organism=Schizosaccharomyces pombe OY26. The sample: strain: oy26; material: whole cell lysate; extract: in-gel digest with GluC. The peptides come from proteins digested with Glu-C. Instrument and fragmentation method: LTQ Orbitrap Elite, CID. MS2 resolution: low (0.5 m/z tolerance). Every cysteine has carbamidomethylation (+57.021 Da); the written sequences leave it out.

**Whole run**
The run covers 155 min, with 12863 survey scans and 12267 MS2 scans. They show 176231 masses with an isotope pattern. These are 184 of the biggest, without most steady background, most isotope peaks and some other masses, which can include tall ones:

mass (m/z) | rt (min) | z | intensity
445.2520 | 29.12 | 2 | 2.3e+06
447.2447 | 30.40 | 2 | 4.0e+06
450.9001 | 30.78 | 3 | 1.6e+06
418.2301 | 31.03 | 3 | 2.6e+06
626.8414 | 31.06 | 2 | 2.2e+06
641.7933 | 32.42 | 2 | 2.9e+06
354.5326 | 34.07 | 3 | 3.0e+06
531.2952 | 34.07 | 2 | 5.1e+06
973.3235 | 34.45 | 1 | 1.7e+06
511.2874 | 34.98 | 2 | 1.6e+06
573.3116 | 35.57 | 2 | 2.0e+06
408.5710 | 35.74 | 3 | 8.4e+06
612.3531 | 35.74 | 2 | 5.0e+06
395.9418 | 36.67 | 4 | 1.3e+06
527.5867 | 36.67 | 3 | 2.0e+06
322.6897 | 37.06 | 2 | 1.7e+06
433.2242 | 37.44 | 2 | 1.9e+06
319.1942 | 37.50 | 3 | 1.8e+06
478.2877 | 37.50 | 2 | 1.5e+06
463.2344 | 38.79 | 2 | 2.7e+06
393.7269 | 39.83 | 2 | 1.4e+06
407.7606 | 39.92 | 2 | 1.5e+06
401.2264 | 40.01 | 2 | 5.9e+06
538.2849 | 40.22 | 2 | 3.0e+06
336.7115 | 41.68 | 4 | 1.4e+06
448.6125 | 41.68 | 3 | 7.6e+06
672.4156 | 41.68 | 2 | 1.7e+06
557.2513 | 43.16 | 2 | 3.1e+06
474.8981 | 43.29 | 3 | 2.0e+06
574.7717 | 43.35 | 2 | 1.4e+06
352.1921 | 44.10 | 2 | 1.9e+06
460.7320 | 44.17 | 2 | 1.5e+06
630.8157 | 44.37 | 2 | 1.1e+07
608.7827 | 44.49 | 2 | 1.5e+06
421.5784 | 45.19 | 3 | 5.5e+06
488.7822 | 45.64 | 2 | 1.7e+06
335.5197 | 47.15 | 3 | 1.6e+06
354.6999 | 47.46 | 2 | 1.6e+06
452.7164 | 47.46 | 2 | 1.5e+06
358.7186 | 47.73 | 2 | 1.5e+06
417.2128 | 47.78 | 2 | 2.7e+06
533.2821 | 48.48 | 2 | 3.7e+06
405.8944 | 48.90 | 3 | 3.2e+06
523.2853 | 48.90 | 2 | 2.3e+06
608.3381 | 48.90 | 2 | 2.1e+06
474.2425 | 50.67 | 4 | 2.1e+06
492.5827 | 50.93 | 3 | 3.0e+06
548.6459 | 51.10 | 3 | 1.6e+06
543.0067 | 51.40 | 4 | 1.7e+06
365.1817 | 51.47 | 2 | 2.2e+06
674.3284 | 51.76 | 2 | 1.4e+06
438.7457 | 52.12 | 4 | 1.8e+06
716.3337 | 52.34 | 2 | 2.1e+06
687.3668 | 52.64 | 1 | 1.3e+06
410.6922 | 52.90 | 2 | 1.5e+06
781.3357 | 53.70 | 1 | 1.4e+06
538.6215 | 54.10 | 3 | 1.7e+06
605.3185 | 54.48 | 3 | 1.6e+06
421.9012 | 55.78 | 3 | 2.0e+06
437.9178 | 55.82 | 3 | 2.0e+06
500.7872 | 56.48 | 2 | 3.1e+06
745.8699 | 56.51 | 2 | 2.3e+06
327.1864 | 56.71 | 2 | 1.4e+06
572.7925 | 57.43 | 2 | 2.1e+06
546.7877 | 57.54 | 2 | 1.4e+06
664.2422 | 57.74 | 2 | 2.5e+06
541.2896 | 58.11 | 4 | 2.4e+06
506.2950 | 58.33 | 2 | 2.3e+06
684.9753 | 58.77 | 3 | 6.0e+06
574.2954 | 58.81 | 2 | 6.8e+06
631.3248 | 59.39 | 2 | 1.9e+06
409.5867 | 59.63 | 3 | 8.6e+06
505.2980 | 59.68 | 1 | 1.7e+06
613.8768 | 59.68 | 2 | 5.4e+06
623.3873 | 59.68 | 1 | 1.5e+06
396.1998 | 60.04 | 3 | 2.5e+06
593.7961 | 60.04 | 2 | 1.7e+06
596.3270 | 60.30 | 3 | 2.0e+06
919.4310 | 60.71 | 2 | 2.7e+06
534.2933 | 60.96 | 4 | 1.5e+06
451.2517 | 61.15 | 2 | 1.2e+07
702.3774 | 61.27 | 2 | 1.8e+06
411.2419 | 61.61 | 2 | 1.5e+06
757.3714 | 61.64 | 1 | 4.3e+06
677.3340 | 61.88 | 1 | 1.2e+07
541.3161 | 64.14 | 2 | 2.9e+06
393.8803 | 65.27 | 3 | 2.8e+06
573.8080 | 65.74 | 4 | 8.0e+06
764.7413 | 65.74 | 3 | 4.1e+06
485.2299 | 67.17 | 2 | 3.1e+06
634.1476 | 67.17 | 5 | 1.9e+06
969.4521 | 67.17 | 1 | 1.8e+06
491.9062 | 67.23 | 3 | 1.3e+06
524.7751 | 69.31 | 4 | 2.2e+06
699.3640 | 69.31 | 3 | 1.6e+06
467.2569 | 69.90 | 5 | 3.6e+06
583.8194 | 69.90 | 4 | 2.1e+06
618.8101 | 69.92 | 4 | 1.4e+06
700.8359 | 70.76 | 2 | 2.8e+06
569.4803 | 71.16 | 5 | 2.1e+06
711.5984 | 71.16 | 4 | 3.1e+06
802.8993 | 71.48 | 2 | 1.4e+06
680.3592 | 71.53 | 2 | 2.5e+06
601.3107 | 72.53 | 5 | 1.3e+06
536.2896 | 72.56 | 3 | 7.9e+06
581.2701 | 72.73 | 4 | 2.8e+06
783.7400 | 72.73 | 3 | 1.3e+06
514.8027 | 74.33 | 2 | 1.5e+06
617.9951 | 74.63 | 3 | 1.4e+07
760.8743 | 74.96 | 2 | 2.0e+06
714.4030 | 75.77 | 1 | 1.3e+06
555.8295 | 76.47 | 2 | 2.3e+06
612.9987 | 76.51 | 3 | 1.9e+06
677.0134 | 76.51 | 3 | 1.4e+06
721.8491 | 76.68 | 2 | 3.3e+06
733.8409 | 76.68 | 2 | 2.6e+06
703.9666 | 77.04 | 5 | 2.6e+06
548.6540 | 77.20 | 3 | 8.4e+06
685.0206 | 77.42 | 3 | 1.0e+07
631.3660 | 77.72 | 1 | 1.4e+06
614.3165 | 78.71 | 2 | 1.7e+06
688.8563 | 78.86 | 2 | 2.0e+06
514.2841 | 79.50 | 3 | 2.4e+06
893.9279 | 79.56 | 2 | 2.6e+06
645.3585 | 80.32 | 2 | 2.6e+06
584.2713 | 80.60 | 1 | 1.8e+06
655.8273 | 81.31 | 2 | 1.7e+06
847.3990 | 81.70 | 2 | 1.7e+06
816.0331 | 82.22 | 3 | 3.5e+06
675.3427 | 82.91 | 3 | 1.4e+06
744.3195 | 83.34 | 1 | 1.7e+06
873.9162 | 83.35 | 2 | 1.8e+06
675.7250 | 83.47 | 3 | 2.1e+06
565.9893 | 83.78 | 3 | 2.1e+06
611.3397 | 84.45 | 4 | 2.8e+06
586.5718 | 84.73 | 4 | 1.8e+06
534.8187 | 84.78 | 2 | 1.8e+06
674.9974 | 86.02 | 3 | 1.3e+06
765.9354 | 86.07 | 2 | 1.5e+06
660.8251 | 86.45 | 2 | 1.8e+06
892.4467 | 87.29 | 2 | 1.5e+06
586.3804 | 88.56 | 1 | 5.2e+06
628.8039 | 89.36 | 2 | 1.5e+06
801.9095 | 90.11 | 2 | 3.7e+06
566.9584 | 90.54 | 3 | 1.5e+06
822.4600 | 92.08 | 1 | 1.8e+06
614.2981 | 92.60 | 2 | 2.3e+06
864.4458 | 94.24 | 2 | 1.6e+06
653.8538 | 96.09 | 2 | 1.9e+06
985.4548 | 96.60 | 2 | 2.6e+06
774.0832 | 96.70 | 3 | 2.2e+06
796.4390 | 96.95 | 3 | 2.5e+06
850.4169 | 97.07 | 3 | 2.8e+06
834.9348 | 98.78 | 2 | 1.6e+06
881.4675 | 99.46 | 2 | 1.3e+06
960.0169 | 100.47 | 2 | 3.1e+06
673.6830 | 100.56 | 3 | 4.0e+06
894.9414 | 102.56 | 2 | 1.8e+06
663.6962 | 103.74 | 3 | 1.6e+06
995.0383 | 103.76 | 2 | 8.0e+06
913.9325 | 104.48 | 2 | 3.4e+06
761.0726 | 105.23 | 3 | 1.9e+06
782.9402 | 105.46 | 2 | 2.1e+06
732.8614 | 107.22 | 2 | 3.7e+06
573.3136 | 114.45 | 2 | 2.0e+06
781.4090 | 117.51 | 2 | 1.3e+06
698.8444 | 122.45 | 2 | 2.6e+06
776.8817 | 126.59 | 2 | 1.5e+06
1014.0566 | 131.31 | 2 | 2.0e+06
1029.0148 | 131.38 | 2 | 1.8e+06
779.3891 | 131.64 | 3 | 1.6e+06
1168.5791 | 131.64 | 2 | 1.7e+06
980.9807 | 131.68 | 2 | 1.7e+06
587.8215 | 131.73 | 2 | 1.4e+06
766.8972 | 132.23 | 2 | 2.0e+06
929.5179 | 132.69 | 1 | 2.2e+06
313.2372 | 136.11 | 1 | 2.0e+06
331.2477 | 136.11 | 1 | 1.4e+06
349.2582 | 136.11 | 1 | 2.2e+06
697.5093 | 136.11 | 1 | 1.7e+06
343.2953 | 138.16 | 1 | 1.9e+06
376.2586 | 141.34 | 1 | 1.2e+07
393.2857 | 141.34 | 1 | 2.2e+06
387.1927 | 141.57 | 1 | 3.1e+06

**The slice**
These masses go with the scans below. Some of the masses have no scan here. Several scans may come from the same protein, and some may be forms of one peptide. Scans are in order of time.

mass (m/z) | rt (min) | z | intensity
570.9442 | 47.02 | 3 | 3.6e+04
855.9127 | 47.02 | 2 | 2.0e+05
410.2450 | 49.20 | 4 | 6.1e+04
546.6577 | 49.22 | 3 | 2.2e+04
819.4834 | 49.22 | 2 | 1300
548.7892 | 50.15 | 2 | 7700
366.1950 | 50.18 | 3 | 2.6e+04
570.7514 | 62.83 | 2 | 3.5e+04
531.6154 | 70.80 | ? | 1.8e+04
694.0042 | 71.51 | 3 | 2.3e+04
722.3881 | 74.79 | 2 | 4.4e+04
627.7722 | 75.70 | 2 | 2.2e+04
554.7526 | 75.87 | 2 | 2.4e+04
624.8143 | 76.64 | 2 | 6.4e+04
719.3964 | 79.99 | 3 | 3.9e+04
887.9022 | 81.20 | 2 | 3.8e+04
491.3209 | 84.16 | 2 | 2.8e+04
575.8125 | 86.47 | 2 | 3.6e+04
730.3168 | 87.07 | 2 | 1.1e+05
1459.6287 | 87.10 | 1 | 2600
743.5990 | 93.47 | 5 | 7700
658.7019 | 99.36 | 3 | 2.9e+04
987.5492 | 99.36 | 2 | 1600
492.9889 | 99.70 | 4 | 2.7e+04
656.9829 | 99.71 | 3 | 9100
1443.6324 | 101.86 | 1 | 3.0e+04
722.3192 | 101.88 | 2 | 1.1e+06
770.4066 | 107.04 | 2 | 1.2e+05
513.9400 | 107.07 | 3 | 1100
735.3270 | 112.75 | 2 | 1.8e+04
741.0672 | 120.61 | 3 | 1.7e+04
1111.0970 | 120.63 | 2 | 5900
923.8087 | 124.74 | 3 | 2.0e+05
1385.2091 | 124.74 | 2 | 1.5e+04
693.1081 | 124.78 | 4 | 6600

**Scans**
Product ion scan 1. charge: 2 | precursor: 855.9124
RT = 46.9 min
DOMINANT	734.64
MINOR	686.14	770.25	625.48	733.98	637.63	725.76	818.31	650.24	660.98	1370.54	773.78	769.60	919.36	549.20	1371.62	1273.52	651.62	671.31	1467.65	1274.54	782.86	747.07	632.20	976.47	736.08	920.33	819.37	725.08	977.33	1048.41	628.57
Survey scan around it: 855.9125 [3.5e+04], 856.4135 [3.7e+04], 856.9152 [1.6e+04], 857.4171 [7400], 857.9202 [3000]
Candidates: {"TAAPPPQETPTKSADAE": "confident"}
From: Eukaryotic peptide chain release factor GTP-binding subunit (sup35, O74718)
Identified fragments: 686.14 is y13^2, 734.64 is y14^2, 770.25 is y15^2, 818.31 is y8, 819.37 is y8+i, 919.36 is y9, 920.33 is y9+i, 1273.52 is y12, 1274.54 is y12+i, 1370.54 is y13, 1371.62 is y13+i

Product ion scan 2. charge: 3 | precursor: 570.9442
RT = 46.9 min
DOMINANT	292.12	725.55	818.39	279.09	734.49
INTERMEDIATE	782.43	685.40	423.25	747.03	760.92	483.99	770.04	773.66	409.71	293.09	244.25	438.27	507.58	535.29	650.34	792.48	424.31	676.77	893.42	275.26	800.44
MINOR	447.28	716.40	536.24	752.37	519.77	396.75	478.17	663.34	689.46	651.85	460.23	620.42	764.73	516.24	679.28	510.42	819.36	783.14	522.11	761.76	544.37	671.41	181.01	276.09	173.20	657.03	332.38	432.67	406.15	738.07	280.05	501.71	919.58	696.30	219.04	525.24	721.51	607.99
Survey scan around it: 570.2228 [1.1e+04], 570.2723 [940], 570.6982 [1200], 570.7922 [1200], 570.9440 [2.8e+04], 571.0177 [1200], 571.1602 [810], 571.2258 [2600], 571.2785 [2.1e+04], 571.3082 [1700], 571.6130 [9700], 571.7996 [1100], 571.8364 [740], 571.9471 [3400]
The same neutral mass as scan 1, at another charge and at about the same time. The peaks in common include that scan's y8, y9, y14^2 and y15^2.
Candidates: {"TAAPPPQETPTKSADAE": "confident"}
From: Eukaryotic peptide chain release factor GTP-binding subunit (sup35, O74718)
Identified fragments: 173.20 is b2, 219.04 is y2, 244.25 is b3, 396.75 is b8^2, 409.71 is y8^2, 438.27 is b5, 447.28 is b9^2, 460.23 is y9^2, 525.24 is y10^2, 535.29 is b6, 620.42 is y6, 663.34 is b7, 689.46 is b14^2, 734.49 is y14^2, 738.07 is b15-H2O^2, 747.03 is b15^2, 770.04 is y15^2, 782.43 is b16^2, 792.48 is b8, 800.44 is y8-H2O, 818.39 is y8, 819.36 is y8+i, 893.42 is b9, 919.58 is y9

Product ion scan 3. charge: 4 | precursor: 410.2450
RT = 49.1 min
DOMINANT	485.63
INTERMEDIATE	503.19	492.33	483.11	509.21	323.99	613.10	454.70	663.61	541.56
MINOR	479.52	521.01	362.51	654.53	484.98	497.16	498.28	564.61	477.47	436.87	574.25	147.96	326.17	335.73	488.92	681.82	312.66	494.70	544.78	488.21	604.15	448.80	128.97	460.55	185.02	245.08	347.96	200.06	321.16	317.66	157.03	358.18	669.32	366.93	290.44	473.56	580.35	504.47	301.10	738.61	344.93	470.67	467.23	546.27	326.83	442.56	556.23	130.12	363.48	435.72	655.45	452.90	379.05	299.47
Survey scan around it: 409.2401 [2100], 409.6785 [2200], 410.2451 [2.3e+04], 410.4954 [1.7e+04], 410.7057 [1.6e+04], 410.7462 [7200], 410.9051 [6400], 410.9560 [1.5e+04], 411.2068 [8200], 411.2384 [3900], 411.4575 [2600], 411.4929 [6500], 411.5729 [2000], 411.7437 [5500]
Candidates: {"LAKTPSAPAAALKKAAE": "confident"}
From: Eukaryotic peptide chain release factor GTP-binding subunit (sup35, O74718)
Identified fragments: 147.96 is y1, 185.02 is b2, 323.99 is y10^3, 454.70 is b10^2, 485.63 is y10^2 or y15^3, 509.21 is y16^3, 521.01 is y11^2, 580.35 is b6-H2O, 613.10 is y13^2, 654.53 is y14-H2O^2, 663.61 is y14^2, 669.32 is b7

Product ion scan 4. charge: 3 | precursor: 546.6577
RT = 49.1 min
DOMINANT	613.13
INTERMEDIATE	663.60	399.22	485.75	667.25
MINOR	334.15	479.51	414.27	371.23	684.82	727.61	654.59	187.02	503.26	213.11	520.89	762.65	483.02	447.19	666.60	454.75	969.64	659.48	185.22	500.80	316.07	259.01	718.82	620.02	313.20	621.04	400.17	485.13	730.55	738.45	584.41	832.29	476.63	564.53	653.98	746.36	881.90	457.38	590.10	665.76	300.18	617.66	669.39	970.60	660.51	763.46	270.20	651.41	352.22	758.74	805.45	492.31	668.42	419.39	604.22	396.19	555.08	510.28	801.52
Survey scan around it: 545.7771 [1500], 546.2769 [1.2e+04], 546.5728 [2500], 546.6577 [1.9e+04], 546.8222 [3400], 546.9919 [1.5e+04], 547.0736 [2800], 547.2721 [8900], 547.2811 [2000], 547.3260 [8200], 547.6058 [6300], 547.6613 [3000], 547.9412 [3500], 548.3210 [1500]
The same neutral mass as scan 3, in a different charge state and at about the same time. Recurring here: scan 3's b2, b7, y11^2, y13^2 and y14^2.
Candidates: {"LAKTPSAPAAALKKAAE": "confident"}
From: Eukaryotic peptide chain release factor GTP-binding subunit (sup35, O74718)
Identified fragments: 185.22 is b2, 313.20 is b3, 414.27 is b4, 419.39 is b9^2, 479.51 is y15-H2O^3, 485.75 is y10^2 or y15^3, 520.89 is y11^2, 564.53 is y12^2, 613.13 is y13^2, 651.41 is b7-H2O, 654.59 is y14-H2O^2, 659.48 is y6, 663.60 is y14^2, 669.39 is b7, 727.61 is y15^2, 730.55 is y7, 801.52 is y8, 969.64 is y10, 970.60 is y10+i

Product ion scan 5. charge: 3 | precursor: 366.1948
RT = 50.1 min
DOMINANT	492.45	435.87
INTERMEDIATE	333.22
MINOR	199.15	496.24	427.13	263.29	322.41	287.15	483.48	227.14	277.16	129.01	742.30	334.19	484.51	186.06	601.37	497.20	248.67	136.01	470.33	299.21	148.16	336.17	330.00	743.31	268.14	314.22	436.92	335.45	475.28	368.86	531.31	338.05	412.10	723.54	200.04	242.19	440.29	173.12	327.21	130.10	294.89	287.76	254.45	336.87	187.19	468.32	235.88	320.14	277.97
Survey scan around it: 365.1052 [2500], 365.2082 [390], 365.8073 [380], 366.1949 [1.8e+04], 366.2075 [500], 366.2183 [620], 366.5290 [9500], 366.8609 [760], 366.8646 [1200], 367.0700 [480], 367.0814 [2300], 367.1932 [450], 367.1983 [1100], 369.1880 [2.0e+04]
Candidates: {"LLKDMYGKE": "confident"}
From: Eukaryotic peptide chain release factor GTP-binding subunit (sup35, O74718)
Identified fragments: 136.01 is Imm-Y, 148.16 is y1, 199.15 is a2, 248.67 is y4^2, 333.22 is y3, 427.13 is y7-NH3^2 or y7-H2O^2, 435.87 is y7^2, 470.33 is b4, 492.45 is y8^2, 496.24 is y4, 497.20 is y4+i, 601.37 is b5, 742.30 is y6, 743.31 is y6+i

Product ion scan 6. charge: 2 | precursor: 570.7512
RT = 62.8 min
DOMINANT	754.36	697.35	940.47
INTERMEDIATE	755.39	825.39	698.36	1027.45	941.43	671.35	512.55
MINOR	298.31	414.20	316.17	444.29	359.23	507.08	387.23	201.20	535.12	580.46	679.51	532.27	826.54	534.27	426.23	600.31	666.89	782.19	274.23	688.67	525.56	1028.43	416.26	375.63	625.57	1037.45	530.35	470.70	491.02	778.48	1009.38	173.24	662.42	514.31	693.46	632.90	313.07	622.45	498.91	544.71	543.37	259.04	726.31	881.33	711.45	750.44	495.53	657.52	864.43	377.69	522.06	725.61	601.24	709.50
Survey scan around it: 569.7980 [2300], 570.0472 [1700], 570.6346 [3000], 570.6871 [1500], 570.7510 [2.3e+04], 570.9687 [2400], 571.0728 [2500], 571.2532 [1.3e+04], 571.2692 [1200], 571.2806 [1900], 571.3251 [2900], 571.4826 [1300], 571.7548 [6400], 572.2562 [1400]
Candidates: {"LSDAGPWHEE": "confident"}
From: Sec14 cytosolic factor (sec14, Q10137)
Identified fragments: 173.24 is a2, 201.20 is b2, 259.04 is y2-H2O, 298.31 is b3-H2O, 316.17 is b3, 359.23 is a4, 377.69 is y6^2, 387.23 is b4, 414.20 is y3, 416.26 is a5, 426.23 is b5-H2O, 444.29 is b5, 470.70 is y8^2, 514.31 is y9^2, 600.31 is y4, 601.24 is y4+i, 697.35 is y5, 698.36 is y5+i, 709.50 is b7-H2O, 754.36 is y6, 755.39 is y6+i, 825.39 is y7, 826.54 is y7+i, 864.43 is b8, 940.47 is y8, 941.43 is y8+i, 1009.38 is y9-H2O, 1027.45 is y9, 1028.43 is y9+i

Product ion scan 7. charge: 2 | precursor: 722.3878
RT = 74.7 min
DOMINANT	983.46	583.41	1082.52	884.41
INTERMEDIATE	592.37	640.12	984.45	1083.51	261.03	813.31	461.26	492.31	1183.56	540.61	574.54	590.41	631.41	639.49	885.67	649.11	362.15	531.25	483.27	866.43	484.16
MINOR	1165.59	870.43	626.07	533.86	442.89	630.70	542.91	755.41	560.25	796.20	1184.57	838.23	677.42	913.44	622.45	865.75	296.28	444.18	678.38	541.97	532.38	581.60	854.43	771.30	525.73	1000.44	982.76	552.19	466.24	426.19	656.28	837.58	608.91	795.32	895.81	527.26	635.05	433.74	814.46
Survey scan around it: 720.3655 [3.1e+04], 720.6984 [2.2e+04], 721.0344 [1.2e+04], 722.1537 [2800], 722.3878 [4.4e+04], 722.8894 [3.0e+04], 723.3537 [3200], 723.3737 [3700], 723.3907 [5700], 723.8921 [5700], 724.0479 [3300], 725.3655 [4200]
Candidates: {"LDSKSPNAAVVTLE": "confident"}
From: DNA-directed RNA polymerase II subunit RPB11 (rpb11, P87123)
Identified fragments: 261.03 is y2, 362.15 is y3, 426.19 is b4-H2O, 433.74 is b9-H2O^2, 444.18 is b4, 461.26 is y4, 531.25 is b5, 560.25 is y5, 592.37 is b12^2, 631.41 is y6, 795.32 is b8-H2O, 813.31 is b8, 814.46 is b8+i, 866.43 is b9-H2O, 884.41 is b9, 913.44 is y9, 983.46 is b10, 984.45 is b10+i, 1000.44 is y10, 1082.52 is b11, 1083.51 is b11+i, 1165.59 is b12-H2O, 1183.56 is b12, 1184.57 is b12+i

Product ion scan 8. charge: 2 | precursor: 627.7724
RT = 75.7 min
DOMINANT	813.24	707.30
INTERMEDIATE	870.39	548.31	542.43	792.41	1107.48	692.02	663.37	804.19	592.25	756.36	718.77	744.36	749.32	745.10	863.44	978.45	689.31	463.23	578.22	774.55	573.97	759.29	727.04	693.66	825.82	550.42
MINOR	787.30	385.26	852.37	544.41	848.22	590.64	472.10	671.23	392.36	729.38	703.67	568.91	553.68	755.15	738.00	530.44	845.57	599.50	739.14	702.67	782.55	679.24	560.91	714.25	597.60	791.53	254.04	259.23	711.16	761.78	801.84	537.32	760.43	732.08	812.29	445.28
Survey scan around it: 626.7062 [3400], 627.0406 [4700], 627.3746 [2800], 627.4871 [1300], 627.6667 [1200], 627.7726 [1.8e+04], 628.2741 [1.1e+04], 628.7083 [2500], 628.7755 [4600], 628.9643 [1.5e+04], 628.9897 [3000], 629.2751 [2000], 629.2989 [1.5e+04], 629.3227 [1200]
Candidates: {"VTAIYDEADEE": "confident"}
From: Eukaryotic peptide chain release factor GTP-binding subunit (sup35, O74718)
Identified fragments: 385.26 is b4, 463.23 is y4, 548.31 is b5, 592.25 is y5, 663.37 is b6, 689.31 is y6-H2O, 707.30 is y6, 792.41 is b7, 863.44 is b8, 870.39 is y7, 978.45 is b9, 1107.48 is b10

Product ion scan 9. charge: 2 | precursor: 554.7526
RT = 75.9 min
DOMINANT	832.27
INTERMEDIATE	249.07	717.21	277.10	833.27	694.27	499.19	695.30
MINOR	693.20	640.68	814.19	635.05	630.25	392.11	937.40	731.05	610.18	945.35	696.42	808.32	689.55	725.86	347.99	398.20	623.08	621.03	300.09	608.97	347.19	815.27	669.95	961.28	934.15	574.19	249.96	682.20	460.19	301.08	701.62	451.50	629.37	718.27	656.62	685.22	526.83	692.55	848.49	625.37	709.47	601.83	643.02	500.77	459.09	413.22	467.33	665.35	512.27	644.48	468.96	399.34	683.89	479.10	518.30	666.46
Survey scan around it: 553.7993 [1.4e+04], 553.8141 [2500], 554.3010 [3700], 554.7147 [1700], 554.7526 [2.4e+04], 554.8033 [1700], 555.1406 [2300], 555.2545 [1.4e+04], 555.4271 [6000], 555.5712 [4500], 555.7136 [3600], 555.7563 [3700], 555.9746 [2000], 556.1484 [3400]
Candidates: {"YLDSMTHLE": "confident"}
From: Eukaryotic peptide chain release factor GTP-binding subunit (sup35, O74718)
Identified fragments: 249.07 is a2, 277.10 is b2, 392.11 is b3, 398.20 is y3, 479.10 is b4, 499.19 is y4, 610.18 is b5, 630.25 is y5, 693.20 is b6-H2O, 717.21 is y6, 718.27 is y6+i, 814.19 is y7-H2O, 815.27 is y7-H2O+i, 832.27 is y7, 833.27 is y7+i, 945.35 is y8, 961.28 is b8

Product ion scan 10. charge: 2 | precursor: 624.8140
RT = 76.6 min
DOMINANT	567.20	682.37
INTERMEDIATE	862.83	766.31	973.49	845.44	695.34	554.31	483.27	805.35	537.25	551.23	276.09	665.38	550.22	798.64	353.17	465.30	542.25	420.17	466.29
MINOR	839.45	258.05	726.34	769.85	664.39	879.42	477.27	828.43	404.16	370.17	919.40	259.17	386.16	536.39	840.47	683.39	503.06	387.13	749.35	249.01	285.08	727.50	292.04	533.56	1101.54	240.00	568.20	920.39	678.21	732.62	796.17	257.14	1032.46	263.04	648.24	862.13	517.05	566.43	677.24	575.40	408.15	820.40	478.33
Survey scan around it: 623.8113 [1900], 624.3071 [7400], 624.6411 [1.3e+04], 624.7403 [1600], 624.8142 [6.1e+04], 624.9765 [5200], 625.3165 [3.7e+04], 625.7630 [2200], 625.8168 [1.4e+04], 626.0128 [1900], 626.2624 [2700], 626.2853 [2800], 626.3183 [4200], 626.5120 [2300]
Candidates: {"QQLLAQYQQE": "confident"}
From: GTP-binding nuclear protein spi1 (spi1, P28748)
Identified fragments: 240.00 is b2-NH3, 257.14 is b2, 258.05 is y2-H2O, 276.09 is y2, 353.17 is b3-NH3, 370.17 is b3, 386.16 is y3-H2O, 404.16 is y3, 465.30 is b4-H2O, 483.27 is b4, 536.39 is b5-H2O, 537.25 is b5-NH3, 550.22 is y4-NH3, 554.31 is b5, 567.20 is y4, 568.20 is y4+i, 664.39 is b6-H2O, 665.38 is b6-NH3, 677.24 is y5-H2O, 678.21 is y5-NH3, 682.37 is b6, 683.39 is b6+i, 695.34 is y5, 749.35 is y6-NH3, 766.31 is y6, 828.43 is b7-NH3, 845.44 is b7, 879.42 is y7, 973.49 is b8, 1101.54 is b9

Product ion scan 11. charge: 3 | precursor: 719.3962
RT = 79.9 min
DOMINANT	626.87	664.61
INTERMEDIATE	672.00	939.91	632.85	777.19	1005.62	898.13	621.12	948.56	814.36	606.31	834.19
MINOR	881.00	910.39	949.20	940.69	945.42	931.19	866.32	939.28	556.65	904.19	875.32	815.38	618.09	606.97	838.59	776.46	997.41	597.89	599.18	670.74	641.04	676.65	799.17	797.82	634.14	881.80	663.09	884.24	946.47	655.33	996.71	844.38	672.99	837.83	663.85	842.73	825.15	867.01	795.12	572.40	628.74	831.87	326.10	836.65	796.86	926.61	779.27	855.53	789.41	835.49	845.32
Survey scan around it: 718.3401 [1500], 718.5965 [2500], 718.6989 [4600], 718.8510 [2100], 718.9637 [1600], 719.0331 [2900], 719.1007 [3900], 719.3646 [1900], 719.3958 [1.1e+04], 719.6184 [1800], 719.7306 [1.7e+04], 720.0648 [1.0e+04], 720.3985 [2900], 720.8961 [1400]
Candidates: {"AGSIKKNSNVLVMPINQTLE": "fairly confident"}
From: Eukaryotic peptide chain release factor GTP-binding subunit (sup35, O74718)
Identified fragments: 606.31 is b12^2, 632.85 is b18^3, 672.00 is b13^2, 777.19 is b15^2, 814.36 is y7, 815.38 is y7+i, 834.19 is b16^2, 898.13 is b17^2, 939.91 is b18-H2O^2 or b18-NH3^2, 945.42 is y8, 946.47 is y8+i, 948.56 is b18^2

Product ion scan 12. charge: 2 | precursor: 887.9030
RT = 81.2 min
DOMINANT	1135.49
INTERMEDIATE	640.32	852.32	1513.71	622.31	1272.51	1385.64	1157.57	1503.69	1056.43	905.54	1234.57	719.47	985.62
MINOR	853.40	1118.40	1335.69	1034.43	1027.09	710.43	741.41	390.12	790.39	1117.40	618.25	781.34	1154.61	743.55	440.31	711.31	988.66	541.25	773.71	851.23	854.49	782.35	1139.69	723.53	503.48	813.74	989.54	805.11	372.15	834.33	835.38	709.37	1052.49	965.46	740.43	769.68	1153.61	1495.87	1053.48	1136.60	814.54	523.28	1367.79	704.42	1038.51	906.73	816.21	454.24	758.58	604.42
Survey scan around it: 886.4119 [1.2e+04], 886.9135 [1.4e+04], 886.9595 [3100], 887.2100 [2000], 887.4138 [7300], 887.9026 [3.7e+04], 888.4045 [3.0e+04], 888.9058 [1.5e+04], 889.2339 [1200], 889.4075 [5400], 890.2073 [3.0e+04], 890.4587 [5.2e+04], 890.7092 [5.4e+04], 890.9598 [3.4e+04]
Candidates: {"AAEPATVTEDATDLQNE": "confident"}
From: Eukaryotic peptide chain release factor GTP-binding subunit (sup35, O74718)
Identified fragments: 372.15 is y3-H2O, 390.12 is y3, 440.31 is b5, 523.28 is b6-H2O, 541.25 is b6, 618.25 is y5, 622.31 is b7-H2O, 640.32 is b7, 719.47 is y6, 741.41 is b8, 790.39 is y7, 905.54 is y8, 906.73 is y8+i, 985.62 is b10, 1034.43 is y9, 1038.51 is b11-H2O, 1056.43 is b11, 1117.40 is y10-H2O, 1118.40 is y10-NH3, 1135.49 is y10, 1136.60 is y10+i, 1157.57 is b12, 1234.57 is y11, 1272.51 is b13, 1335.69 is y12, 1367.79 is b14-H2O, 1385.64 is b14, 1503.69 is y14, 1513.71 is b15

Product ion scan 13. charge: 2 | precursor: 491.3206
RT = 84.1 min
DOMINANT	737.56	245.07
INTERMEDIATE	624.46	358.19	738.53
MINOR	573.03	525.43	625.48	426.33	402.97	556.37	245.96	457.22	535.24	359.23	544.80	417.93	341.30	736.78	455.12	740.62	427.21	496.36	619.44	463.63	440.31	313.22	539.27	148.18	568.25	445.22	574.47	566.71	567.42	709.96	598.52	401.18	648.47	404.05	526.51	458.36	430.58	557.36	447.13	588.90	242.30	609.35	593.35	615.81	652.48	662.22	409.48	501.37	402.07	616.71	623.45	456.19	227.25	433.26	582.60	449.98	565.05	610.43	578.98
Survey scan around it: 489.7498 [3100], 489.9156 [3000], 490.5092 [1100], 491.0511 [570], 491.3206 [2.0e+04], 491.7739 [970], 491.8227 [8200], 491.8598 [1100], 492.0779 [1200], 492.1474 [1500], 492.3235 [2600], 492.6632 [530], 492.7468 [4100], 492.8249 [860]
Candidates: {"LKAIVVIPE": "confident"}
From: Homoserine kinase (thr1, O43056)
Identified fragments: 245.07 is y2, 358.19 is y3, 359.23 is y3+i, 417.93 is b8^2, 426.33 is b4, 427.21 is b4+i, 457.22 is y4, 458.36 is y4+i, 525.43 is b5, 526.51 is b5+i, 556.37 is y5, 557.36 is y5+i, 624.46 is b6, 625.48 is b6+i, 737.56 is b7, 738.53 is b7+i, 740.62 is y7

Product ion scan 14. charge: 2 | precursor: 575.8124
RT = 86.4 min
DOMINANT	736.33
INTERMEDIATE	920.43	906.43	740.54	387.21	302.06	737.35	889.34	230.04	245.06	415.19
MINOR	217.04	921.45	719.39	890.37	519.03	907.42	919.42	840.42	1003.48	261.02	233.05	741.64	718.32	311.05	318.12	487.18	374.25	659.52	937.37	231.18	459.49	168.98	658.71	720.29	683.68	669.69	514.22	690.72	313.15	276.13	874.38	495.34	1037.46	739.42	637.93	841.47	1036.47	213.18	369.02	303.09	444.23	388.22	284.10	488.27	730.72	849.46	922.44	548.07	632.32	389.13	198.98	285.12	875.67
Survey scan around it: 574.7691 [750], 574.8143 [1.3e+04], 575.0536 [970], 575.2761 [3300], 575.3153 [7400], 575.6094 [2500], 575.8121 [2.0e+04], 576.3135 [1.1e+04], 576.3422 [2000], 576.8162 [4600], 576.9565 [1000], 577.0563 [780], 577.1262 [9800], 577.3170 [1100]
Candidates: {"LMGLPKVTYE": "confident"}
From: DNA-directed RNA polymerase II subunit RPB11 (rpb11, P87123)
Identified fragments: 217.04 is a2, 245.06 is b2, 284.10 is b3-H2O, 302.06 is b3, 311.05 is y2, 387.21 is a4, 415.19 is b4, 519.03 is y9^2, 718.32 is y6-H2O, 719.39 is y6-NH3, 720.29 is y6-NH3+i, 736.33 is y6, 737.35 is y6+i, 739.42 is b7, 840.42 is b8, 841.47 is b8+i, 849.46 is y7, 889.34 is y8-NH3, 890.37 is y8-NH3+i, 906.43 is y8, 907.42 is y8+i, 1003.48 is b9, 1037.46 is y9

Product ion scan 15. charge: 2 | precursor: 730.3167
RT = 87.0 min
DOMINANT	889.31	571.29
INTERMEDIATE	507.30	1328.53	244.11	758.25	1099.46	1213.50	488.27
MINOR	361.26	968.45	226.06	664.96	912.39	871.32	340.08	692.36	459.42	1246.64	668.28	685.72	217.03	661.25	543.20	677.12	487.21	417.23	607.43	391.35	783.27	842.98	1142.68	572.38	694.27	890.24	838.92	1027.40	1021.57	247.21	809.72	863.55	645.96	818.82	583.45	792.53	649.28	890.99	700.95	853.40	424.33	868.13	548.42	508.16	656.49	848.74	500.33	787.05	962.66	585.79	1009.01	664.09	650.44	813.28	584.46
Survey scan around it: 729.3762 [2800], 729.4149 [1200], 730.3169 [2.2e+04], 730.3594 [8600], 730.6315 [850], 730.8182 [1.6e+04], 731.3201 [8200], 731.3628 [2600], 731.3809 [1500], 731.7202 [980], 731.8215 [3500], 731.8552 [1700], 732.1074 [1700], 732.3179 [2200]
Candidates: {"AAAM(ox)PLPDEDDADL": "confident"}
From: GTP-binding nuclear protein spi1 (spi1, P28748)
Identified fragments: 247.21 is y2, 361.26 is b4, 543.20 is a6, 571.29 is b6, 572.38 is b6+i, 668.28 is b7, 677.12 is y6, 783.27 is b8, 871.32 is y8-H2O, 889.31 is y8, 890.24 is y8+i, 912.39 is b9, 1027.40 is b10, 1099.46 is y10, 1213.50 is b12, 1246.64 is y11, 1328.53 is b13

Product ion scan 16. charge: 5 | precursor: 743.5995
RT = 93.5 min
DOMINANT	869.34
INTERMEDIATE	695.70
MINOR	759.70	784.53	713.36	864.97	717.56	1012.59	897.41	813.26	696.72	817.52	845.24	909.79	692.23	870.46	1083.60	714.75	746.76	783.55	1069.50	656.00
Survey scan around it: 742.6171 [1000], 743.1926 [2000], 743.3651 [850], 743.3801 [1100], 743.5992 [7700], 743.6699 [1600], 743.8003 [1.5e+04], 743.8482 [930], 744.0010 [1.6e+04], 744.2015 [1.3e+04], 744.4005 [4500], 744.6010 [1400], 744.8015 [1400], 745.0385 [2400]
Candidates: {"(ac)-AQPQNVPTFKLVLVGDGGTGKTTFVKRHLTGEFE": "leaning"}
From: GTP-binding nuclear protein spi1 (spi1, P28748), if the peptide is right
Identified fragments: 695.70 is y6, 696.72 is y6+i, 713.36 is y20^3, 717.56 is b21^3, 897.41 is y25^3

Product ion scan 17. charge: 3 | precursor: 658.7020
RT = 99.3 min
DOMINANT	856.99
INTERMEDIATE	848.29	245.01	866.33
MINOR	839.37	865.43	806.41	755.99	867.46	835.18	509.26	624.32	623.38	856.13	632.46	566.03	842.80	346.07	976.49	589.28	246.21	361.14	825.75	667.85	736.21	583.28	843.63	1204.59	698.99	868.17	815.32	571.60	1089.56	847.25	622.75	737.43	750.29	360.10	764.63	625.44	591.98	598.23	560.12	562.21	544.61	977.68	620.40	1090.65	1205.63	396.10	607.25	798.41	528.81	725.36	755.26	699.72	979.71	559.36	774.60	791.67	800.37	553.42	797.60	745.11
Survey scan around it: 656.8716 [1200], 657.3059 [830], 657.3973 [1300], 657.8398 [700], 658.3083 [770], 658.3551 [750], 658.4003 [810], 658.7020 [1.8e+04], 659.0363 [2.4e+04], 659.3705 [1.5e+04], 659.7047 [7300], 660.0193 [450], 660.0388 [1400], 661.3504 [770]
Candidates: {"QLGNIDLKKLYQITTPE": "confident"}
From: Sec14 cytosolic factor (sec14, Q10137)
Identified fragments: 245.01 is y2, 346.07 is y3, 509.26 is b5-NH3, 623.38 is b6-H2O, 624.32 is b6-NH3, 625.44 is b6-NH3+i, 698.99 is b12-H2O^2, 806.41 is b14-H2O^2 or b14-NH3^2, 815.32 is b14^2, 856.99 is b15-H2O^2 or b15-NH3^2, 865.43 is b15^2

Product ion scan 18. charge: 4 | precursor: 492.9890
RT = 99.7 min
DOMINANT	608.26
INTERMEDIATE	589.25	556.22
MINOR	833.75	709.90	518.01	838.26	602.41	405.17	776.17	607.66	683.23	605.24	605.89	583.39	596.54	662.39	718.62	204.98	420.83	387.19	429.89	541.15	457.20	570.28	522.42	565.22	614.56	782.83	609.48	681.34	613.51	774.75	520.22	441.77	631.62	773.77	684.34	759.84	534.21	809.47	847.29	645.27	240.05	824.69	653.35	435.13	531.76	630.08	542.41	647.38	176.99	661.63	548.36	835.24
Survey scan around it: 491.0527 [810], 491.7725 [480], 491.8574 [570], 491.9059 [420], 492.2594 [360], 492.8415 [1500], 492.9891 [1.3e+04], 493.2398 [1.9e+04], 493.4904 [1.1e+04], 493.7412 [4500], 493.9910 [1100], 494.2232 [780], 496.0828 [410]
Candidates: {"FGVDDLIKNFHYDEKE": "confident"}
From: Sec14 cytosolic factor (sec14, Q10137)
Identified fragments: 204.98 is b2, 387.19 is y3-H2O, 405.17 is y3, 556.22 is y13^3, 589.25 is y14^3, 605.24 is y9^2, 608.26 is y15^3 or b15^3, 683.23 is y5, 684.34 is y5+i, 718.62 is y11^2, 776.17 is y12^2, 833.75 is y13^2

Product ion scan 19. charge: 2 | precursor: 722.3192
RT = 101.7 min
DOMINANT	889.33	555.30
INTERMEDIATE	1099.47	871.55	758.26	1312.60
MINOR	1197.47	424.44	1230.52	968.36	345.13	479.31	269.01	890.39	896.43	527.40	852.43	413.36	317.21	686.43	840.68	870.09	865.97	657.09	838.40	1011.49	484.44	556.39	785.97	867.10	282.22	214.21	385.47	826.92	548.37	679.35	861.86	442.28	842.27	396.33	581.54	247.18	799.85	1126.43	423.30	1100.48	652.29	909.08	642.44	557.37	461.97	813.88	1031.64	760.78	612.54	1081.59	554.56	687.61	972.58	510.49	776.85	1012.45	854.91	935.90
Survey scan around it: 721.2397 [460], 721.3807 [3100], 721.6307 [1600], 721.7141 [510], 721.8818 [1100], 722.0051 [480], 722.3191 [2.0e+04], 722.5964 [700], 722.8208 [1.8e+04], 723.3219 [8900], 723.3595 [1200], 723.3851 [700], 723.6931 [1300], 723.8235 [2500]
Relative to scan 15, the neutral mass is about 15.99 Da lighter. Shared peaks include scan 15's y8 and y10. Moved by the same mass: that scan's b4 to 345.13, b6 to 555.30, b9 to 896.43, b10 to 1011.49, b12 to 1197.47.
Candidates: {"AAAMPLPDEDDADL": "confident"}
From: GTP-binding nuclear protein spi1 (spi1, P28748)
Identified fragments: 214.21 is b3, 317.21 is a4, 345.13 is b4, 442.28 is b5, 527.40 is a6, 548.37 is y5, 555.30 is b6, 556.39 is b6+i, 889.33 is y8, 890.39 is y8+i, 896.43 is b9, 1011.49 is b10, 1012.45 is b10+i, 1099.47 is y10, 1100.48 is y10+i, 1126.43 is b11, 1197.47 is b12, 1230.52 is y11, 1312.60 is b13

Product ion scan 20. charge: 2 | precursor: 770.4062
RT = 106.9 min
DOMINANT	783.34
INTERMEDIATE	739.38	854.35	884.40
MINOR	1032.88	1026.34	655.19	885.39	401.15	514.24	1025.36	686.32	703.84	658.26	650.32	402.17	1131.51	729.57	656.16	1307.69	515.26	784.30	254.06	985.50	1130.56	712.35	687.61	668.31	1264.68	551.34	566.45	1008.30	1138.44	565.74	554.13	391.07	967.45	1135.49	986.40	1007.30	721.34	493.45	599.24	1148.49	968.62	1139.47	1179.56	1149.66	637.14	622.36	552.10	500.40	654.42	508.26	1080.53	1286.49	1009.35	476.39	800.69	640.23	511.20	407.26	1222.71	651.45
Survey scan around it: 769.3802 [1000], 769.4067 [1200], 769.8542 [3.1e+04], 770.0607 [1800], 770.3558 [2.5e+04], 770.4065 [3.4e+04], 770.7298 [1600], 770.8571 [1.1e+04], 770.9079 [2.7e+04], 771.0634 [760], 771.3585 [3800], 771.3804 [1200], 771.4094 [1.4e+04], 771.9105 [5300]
Candidates: {"FVASPALAPPEVQVD": "confident"}
From: GTP-binding nuclear protein spi1 (spi1, P28748)
Identified fragments: 686.32 is y6 or b7, 739.38 is b8-H2O, 783.34 is y7, 784.30 is y7+i, 854.35 is y8, 967.45 is y9, 1080.53 is b11, 1135.49 is y11, 1179.56 is b12, 1307.69 is b13

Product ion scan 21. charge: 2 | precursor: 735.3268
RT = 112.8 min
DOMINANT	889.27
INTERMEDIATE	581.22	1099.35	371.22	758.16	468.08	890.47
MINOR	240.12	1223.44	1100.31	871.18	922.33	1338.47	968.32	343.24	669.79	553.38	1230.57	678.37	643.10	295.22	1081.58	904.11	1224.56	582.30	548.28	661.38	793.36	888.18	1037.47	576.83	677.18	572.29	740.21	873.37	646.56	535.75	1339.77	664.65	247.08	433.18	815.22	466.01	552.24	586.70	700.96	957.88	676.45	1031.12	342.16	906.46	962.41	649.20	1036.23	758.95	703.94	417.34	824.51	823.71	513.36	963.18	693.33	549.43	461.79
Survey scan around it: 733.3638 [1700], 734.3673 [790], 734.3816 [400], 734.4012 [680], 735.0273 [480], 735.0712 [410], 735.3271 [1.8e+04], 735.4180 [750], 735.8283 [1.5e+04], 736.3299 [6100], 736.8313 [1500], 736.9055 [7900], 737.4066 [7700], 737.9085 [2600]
Relative to scan 19, this peptide measures about 26.02 Da heavier. Shared peaks include scan 19's y5, y8, y10 and y11. Shifted by that mass: that scan's b3 to 240.12, b4 to 371.22, b5 to 468.08, b6 to 581.22, b9 to 922.33.
Candidates: {"(+26)-AAAMPLPDEDDADL": "fairly confident"}
From: GTP-binding nuclear protein spi1 (spi1, P28748)
Identified fragments: 240.12 is b3, 343.24 is a4, 371.22 is b4, 468.08 is b5, 548.28 is y5, 549.43 is y5+i, 553.38 is a6, 581.22 is b6, 582.30 is b6+i, 677.18 is y6, 678.37 is b7, 793.36 is b8, 871.18 is y8-H2O, 889.27 is y8, 890.47 is y8+i, 922.33 is b9, 1037.47 is b10, 1081.58 is y10-H2O, 1099.35 is y10, 1100.31 is y10+i, 1223.44 is b12, 1224.56 is b12+i, 1230.57 is y11, 1338.47 is b13

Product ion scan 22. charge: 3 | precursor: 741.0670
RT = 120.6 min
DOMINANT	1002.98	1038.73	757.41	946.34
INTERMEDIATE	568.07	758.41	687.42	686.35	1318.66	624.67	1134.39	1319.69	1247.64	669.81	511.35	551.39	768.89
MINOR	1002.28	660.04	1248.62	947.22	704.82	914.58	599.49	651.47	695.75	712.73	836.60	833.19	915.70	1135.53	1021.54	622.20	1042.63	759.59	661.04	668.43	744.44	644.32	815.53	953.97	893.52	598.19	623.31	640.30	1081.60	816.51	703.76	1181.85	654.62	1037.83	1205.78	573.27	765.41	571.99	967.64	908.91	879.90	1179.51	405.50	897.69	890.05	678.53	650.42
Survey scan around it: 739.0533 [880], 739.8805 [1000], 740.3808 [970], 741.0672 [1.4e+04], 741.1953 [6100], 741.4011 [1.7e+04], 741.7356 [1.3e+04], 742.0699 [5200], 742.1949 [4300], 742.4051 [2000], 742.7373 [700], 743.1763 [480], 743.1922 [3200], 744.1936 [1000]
Candidates: {"FVASPALAPPEVQVDQQLLAQ": "fairly confident"}
From: GTP-binding nuclear protein spi1 (spi1, P28748)
Identified fragments: 573.27 is b6, 654.62 is b13^2, 668.43 is b7-H2O, 686.35 is b7, 757.41 is b8, 758.41 is b8+i, 815.53 is y7, 836.60 is b9-H2O, 914.58 is y8, 946.34 is b18^2, 1002.98 is b19^2, 1042.63 is y9, 1179.51 is b12

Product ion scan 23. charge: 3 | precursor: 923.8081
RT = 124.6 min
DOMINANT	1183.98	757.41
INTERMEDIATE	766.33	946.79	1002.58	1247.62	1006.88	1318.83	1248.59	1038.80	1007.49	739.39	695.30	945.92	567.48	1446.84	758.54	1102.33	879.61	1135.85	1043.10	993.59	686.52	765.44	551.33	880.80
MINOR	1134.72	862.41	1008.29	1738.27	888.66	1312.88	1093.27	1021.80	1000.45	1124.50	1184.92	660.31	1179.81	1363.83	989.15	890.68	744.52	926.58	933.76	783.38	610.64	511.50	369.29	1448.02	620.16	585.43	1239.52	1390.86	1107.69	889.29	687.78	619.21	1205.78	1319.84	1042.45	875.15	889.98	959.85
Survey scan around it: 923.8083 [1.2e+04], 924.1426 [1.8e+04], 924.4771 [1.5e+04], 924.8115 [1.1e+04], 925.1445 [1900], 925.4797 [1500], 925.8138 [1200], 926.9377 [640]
Relative to scan 22, the neutral mass is about 548.22 Da heavier. The peaks in common include that scan's b7, b8, b18^2 and b19^2.
Candidates: {"FVASPALAPPEVQVDQQLLAQYQQE": "fairly confident"}
From: GTP-binding nuclear protein spi1 (spi1, P28748)
Identified fragments: 686.52 is b7, 695.30 is y5, 739.39 is b8-H2O, 757.41 is b8, 758.54 is b8+i, 766.33 is y6, 862.41 is y7-NH3, 889.29 is b17^2, 945.92 is b18^2, 993.59 is b19-H2O^2, 1002.58 is b19^2, 1093.27 is b21-H2O^2, 1102.33 is b21^2, 1183.98 is b22^2, 1247.62 is b23^2, 1248.59 is y10

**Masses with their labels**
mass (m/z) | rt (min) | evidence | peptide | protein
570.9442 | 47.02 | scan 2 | TAAPPPQETPTKSADAE | sup35
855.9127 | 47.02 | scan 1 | TAAPPPQETPTKSADAE | sup35
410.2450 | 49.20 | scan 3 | LAKTPSAPAAALKKAAE | sup35
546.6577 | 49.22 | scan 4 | LAKTPSAPAAALKKAAE | sup35
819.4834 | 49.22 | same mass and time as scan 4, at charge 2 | LAKTPSAPAAALKKAAE | sup35
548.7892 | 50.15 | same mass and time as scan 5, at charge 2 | LLKDMYGKE | sup35
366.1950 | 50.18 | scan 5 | LLKDMYGKE | sup35
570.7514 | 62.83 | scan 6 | LSDAGPWHEE | sec14
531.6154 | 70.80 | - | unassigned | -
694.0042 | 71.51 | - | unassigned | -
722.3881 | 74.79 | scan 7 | LDSKSPNAAVVTLE | rpb11
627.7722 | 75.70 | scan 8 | VTAIYDEADEE | sup35
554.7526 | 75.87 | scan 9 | YLDSMTHLE | sup35
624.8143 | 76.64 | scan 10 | QQLLAQYQQE | spi1
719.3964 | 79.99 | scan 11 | AGSIKKNSNVLVMPINQTLE | sup35
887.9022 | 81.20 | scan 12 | AAEPATVTEDATDLQNE | sup35
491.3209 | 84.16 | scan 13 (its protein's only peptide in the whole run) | LKAIVVIPE | thr1 (rests on one peptide)
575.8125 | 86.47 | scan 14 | LMGLPKVTYE | rpb11
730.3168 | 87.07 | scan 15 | AAAM(ox)PLPDEDDADL | spi1
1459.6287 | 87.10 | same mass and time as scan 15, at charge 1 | AAAM(ox)PLPDEDDADL | spi1
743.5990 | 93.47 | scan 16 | (ac)-AQPQNVPTFKLVLVGDGGTGKTTFVKRHLTGEFE (uncertain) | spi1, if the peptide is right
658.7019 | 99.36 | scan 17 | QLGNIDLKKLYQITTPE | sec14
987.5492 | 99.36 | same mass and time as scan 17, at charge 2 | QLGNIDLKKLYQITTPE | sec14
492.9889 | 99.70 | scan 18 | FGVDDLIKNFHYDEKE | sec14
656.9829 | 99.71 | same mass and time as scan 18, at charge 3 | FGVDDLIKNFHYDEKE | sec14
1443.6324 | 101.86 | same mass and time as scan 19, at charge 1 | AAAMPLPDEDDADL | spi1
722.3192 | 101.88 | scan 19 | AAAMPLPDEDDADL | spi1
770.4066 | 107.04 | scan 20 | FVASPALAPPEVQVD | spi1
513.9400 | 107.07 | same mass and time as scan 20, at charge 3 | FVASPALAPPEVQVD | spi1
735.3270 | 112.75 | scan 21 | (+26)-AAAMPLPDEDDADL | spi1
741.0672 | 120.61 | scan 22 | FVASPALAPPEVQVDQQLLAQ | spi1
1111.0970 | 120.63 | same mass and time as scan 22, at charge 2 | FVASPALAPPEVQVDQQLLAQ | spi1
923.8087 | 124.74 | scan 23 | FVASPALAPPEVQVDQQLLAQYQQE | spi1
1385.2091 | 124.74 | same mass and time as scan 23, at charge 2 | FVASPALAPPEVQVDQQLLAQYQQE | spi1
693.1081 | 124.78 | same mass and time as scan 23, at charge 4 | FVASPALAPPEVQVDQQLLAQYQQE | spi1

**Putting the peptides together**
- Scans 1, 2, 3, 4, 5, 8, 9, 11 and 12: 7 peptides of Eukaryotic peptide chain release factor GTP-binding subunit (sup35, O74718). These scans cover residues 174-224, 229-237, 454-462 and 490-520 of its 662 residues.
- Scans 6, 17 and 18: 3 peptides of Sec14 cytosolic factor (sec14, Q10137). These scans cover residues 81-96, 120-136 and 271-280 of its 286 residues.
- Scans 7 and 14: 2 peptides of DNA-directed RNA polymerase II subunit RPB11 (rpb11, P87123). These scans cover residues 12-35 of its 123 residues.
- Scans 10, 15, 19, 20, 21, 22 and 23: 5 peptides of GTP-binding nuclear protein spi1 (spi1, P28748). These scans cover residues 175-199 and 203-216 of its 216 residues. Scan 16 may belong here too.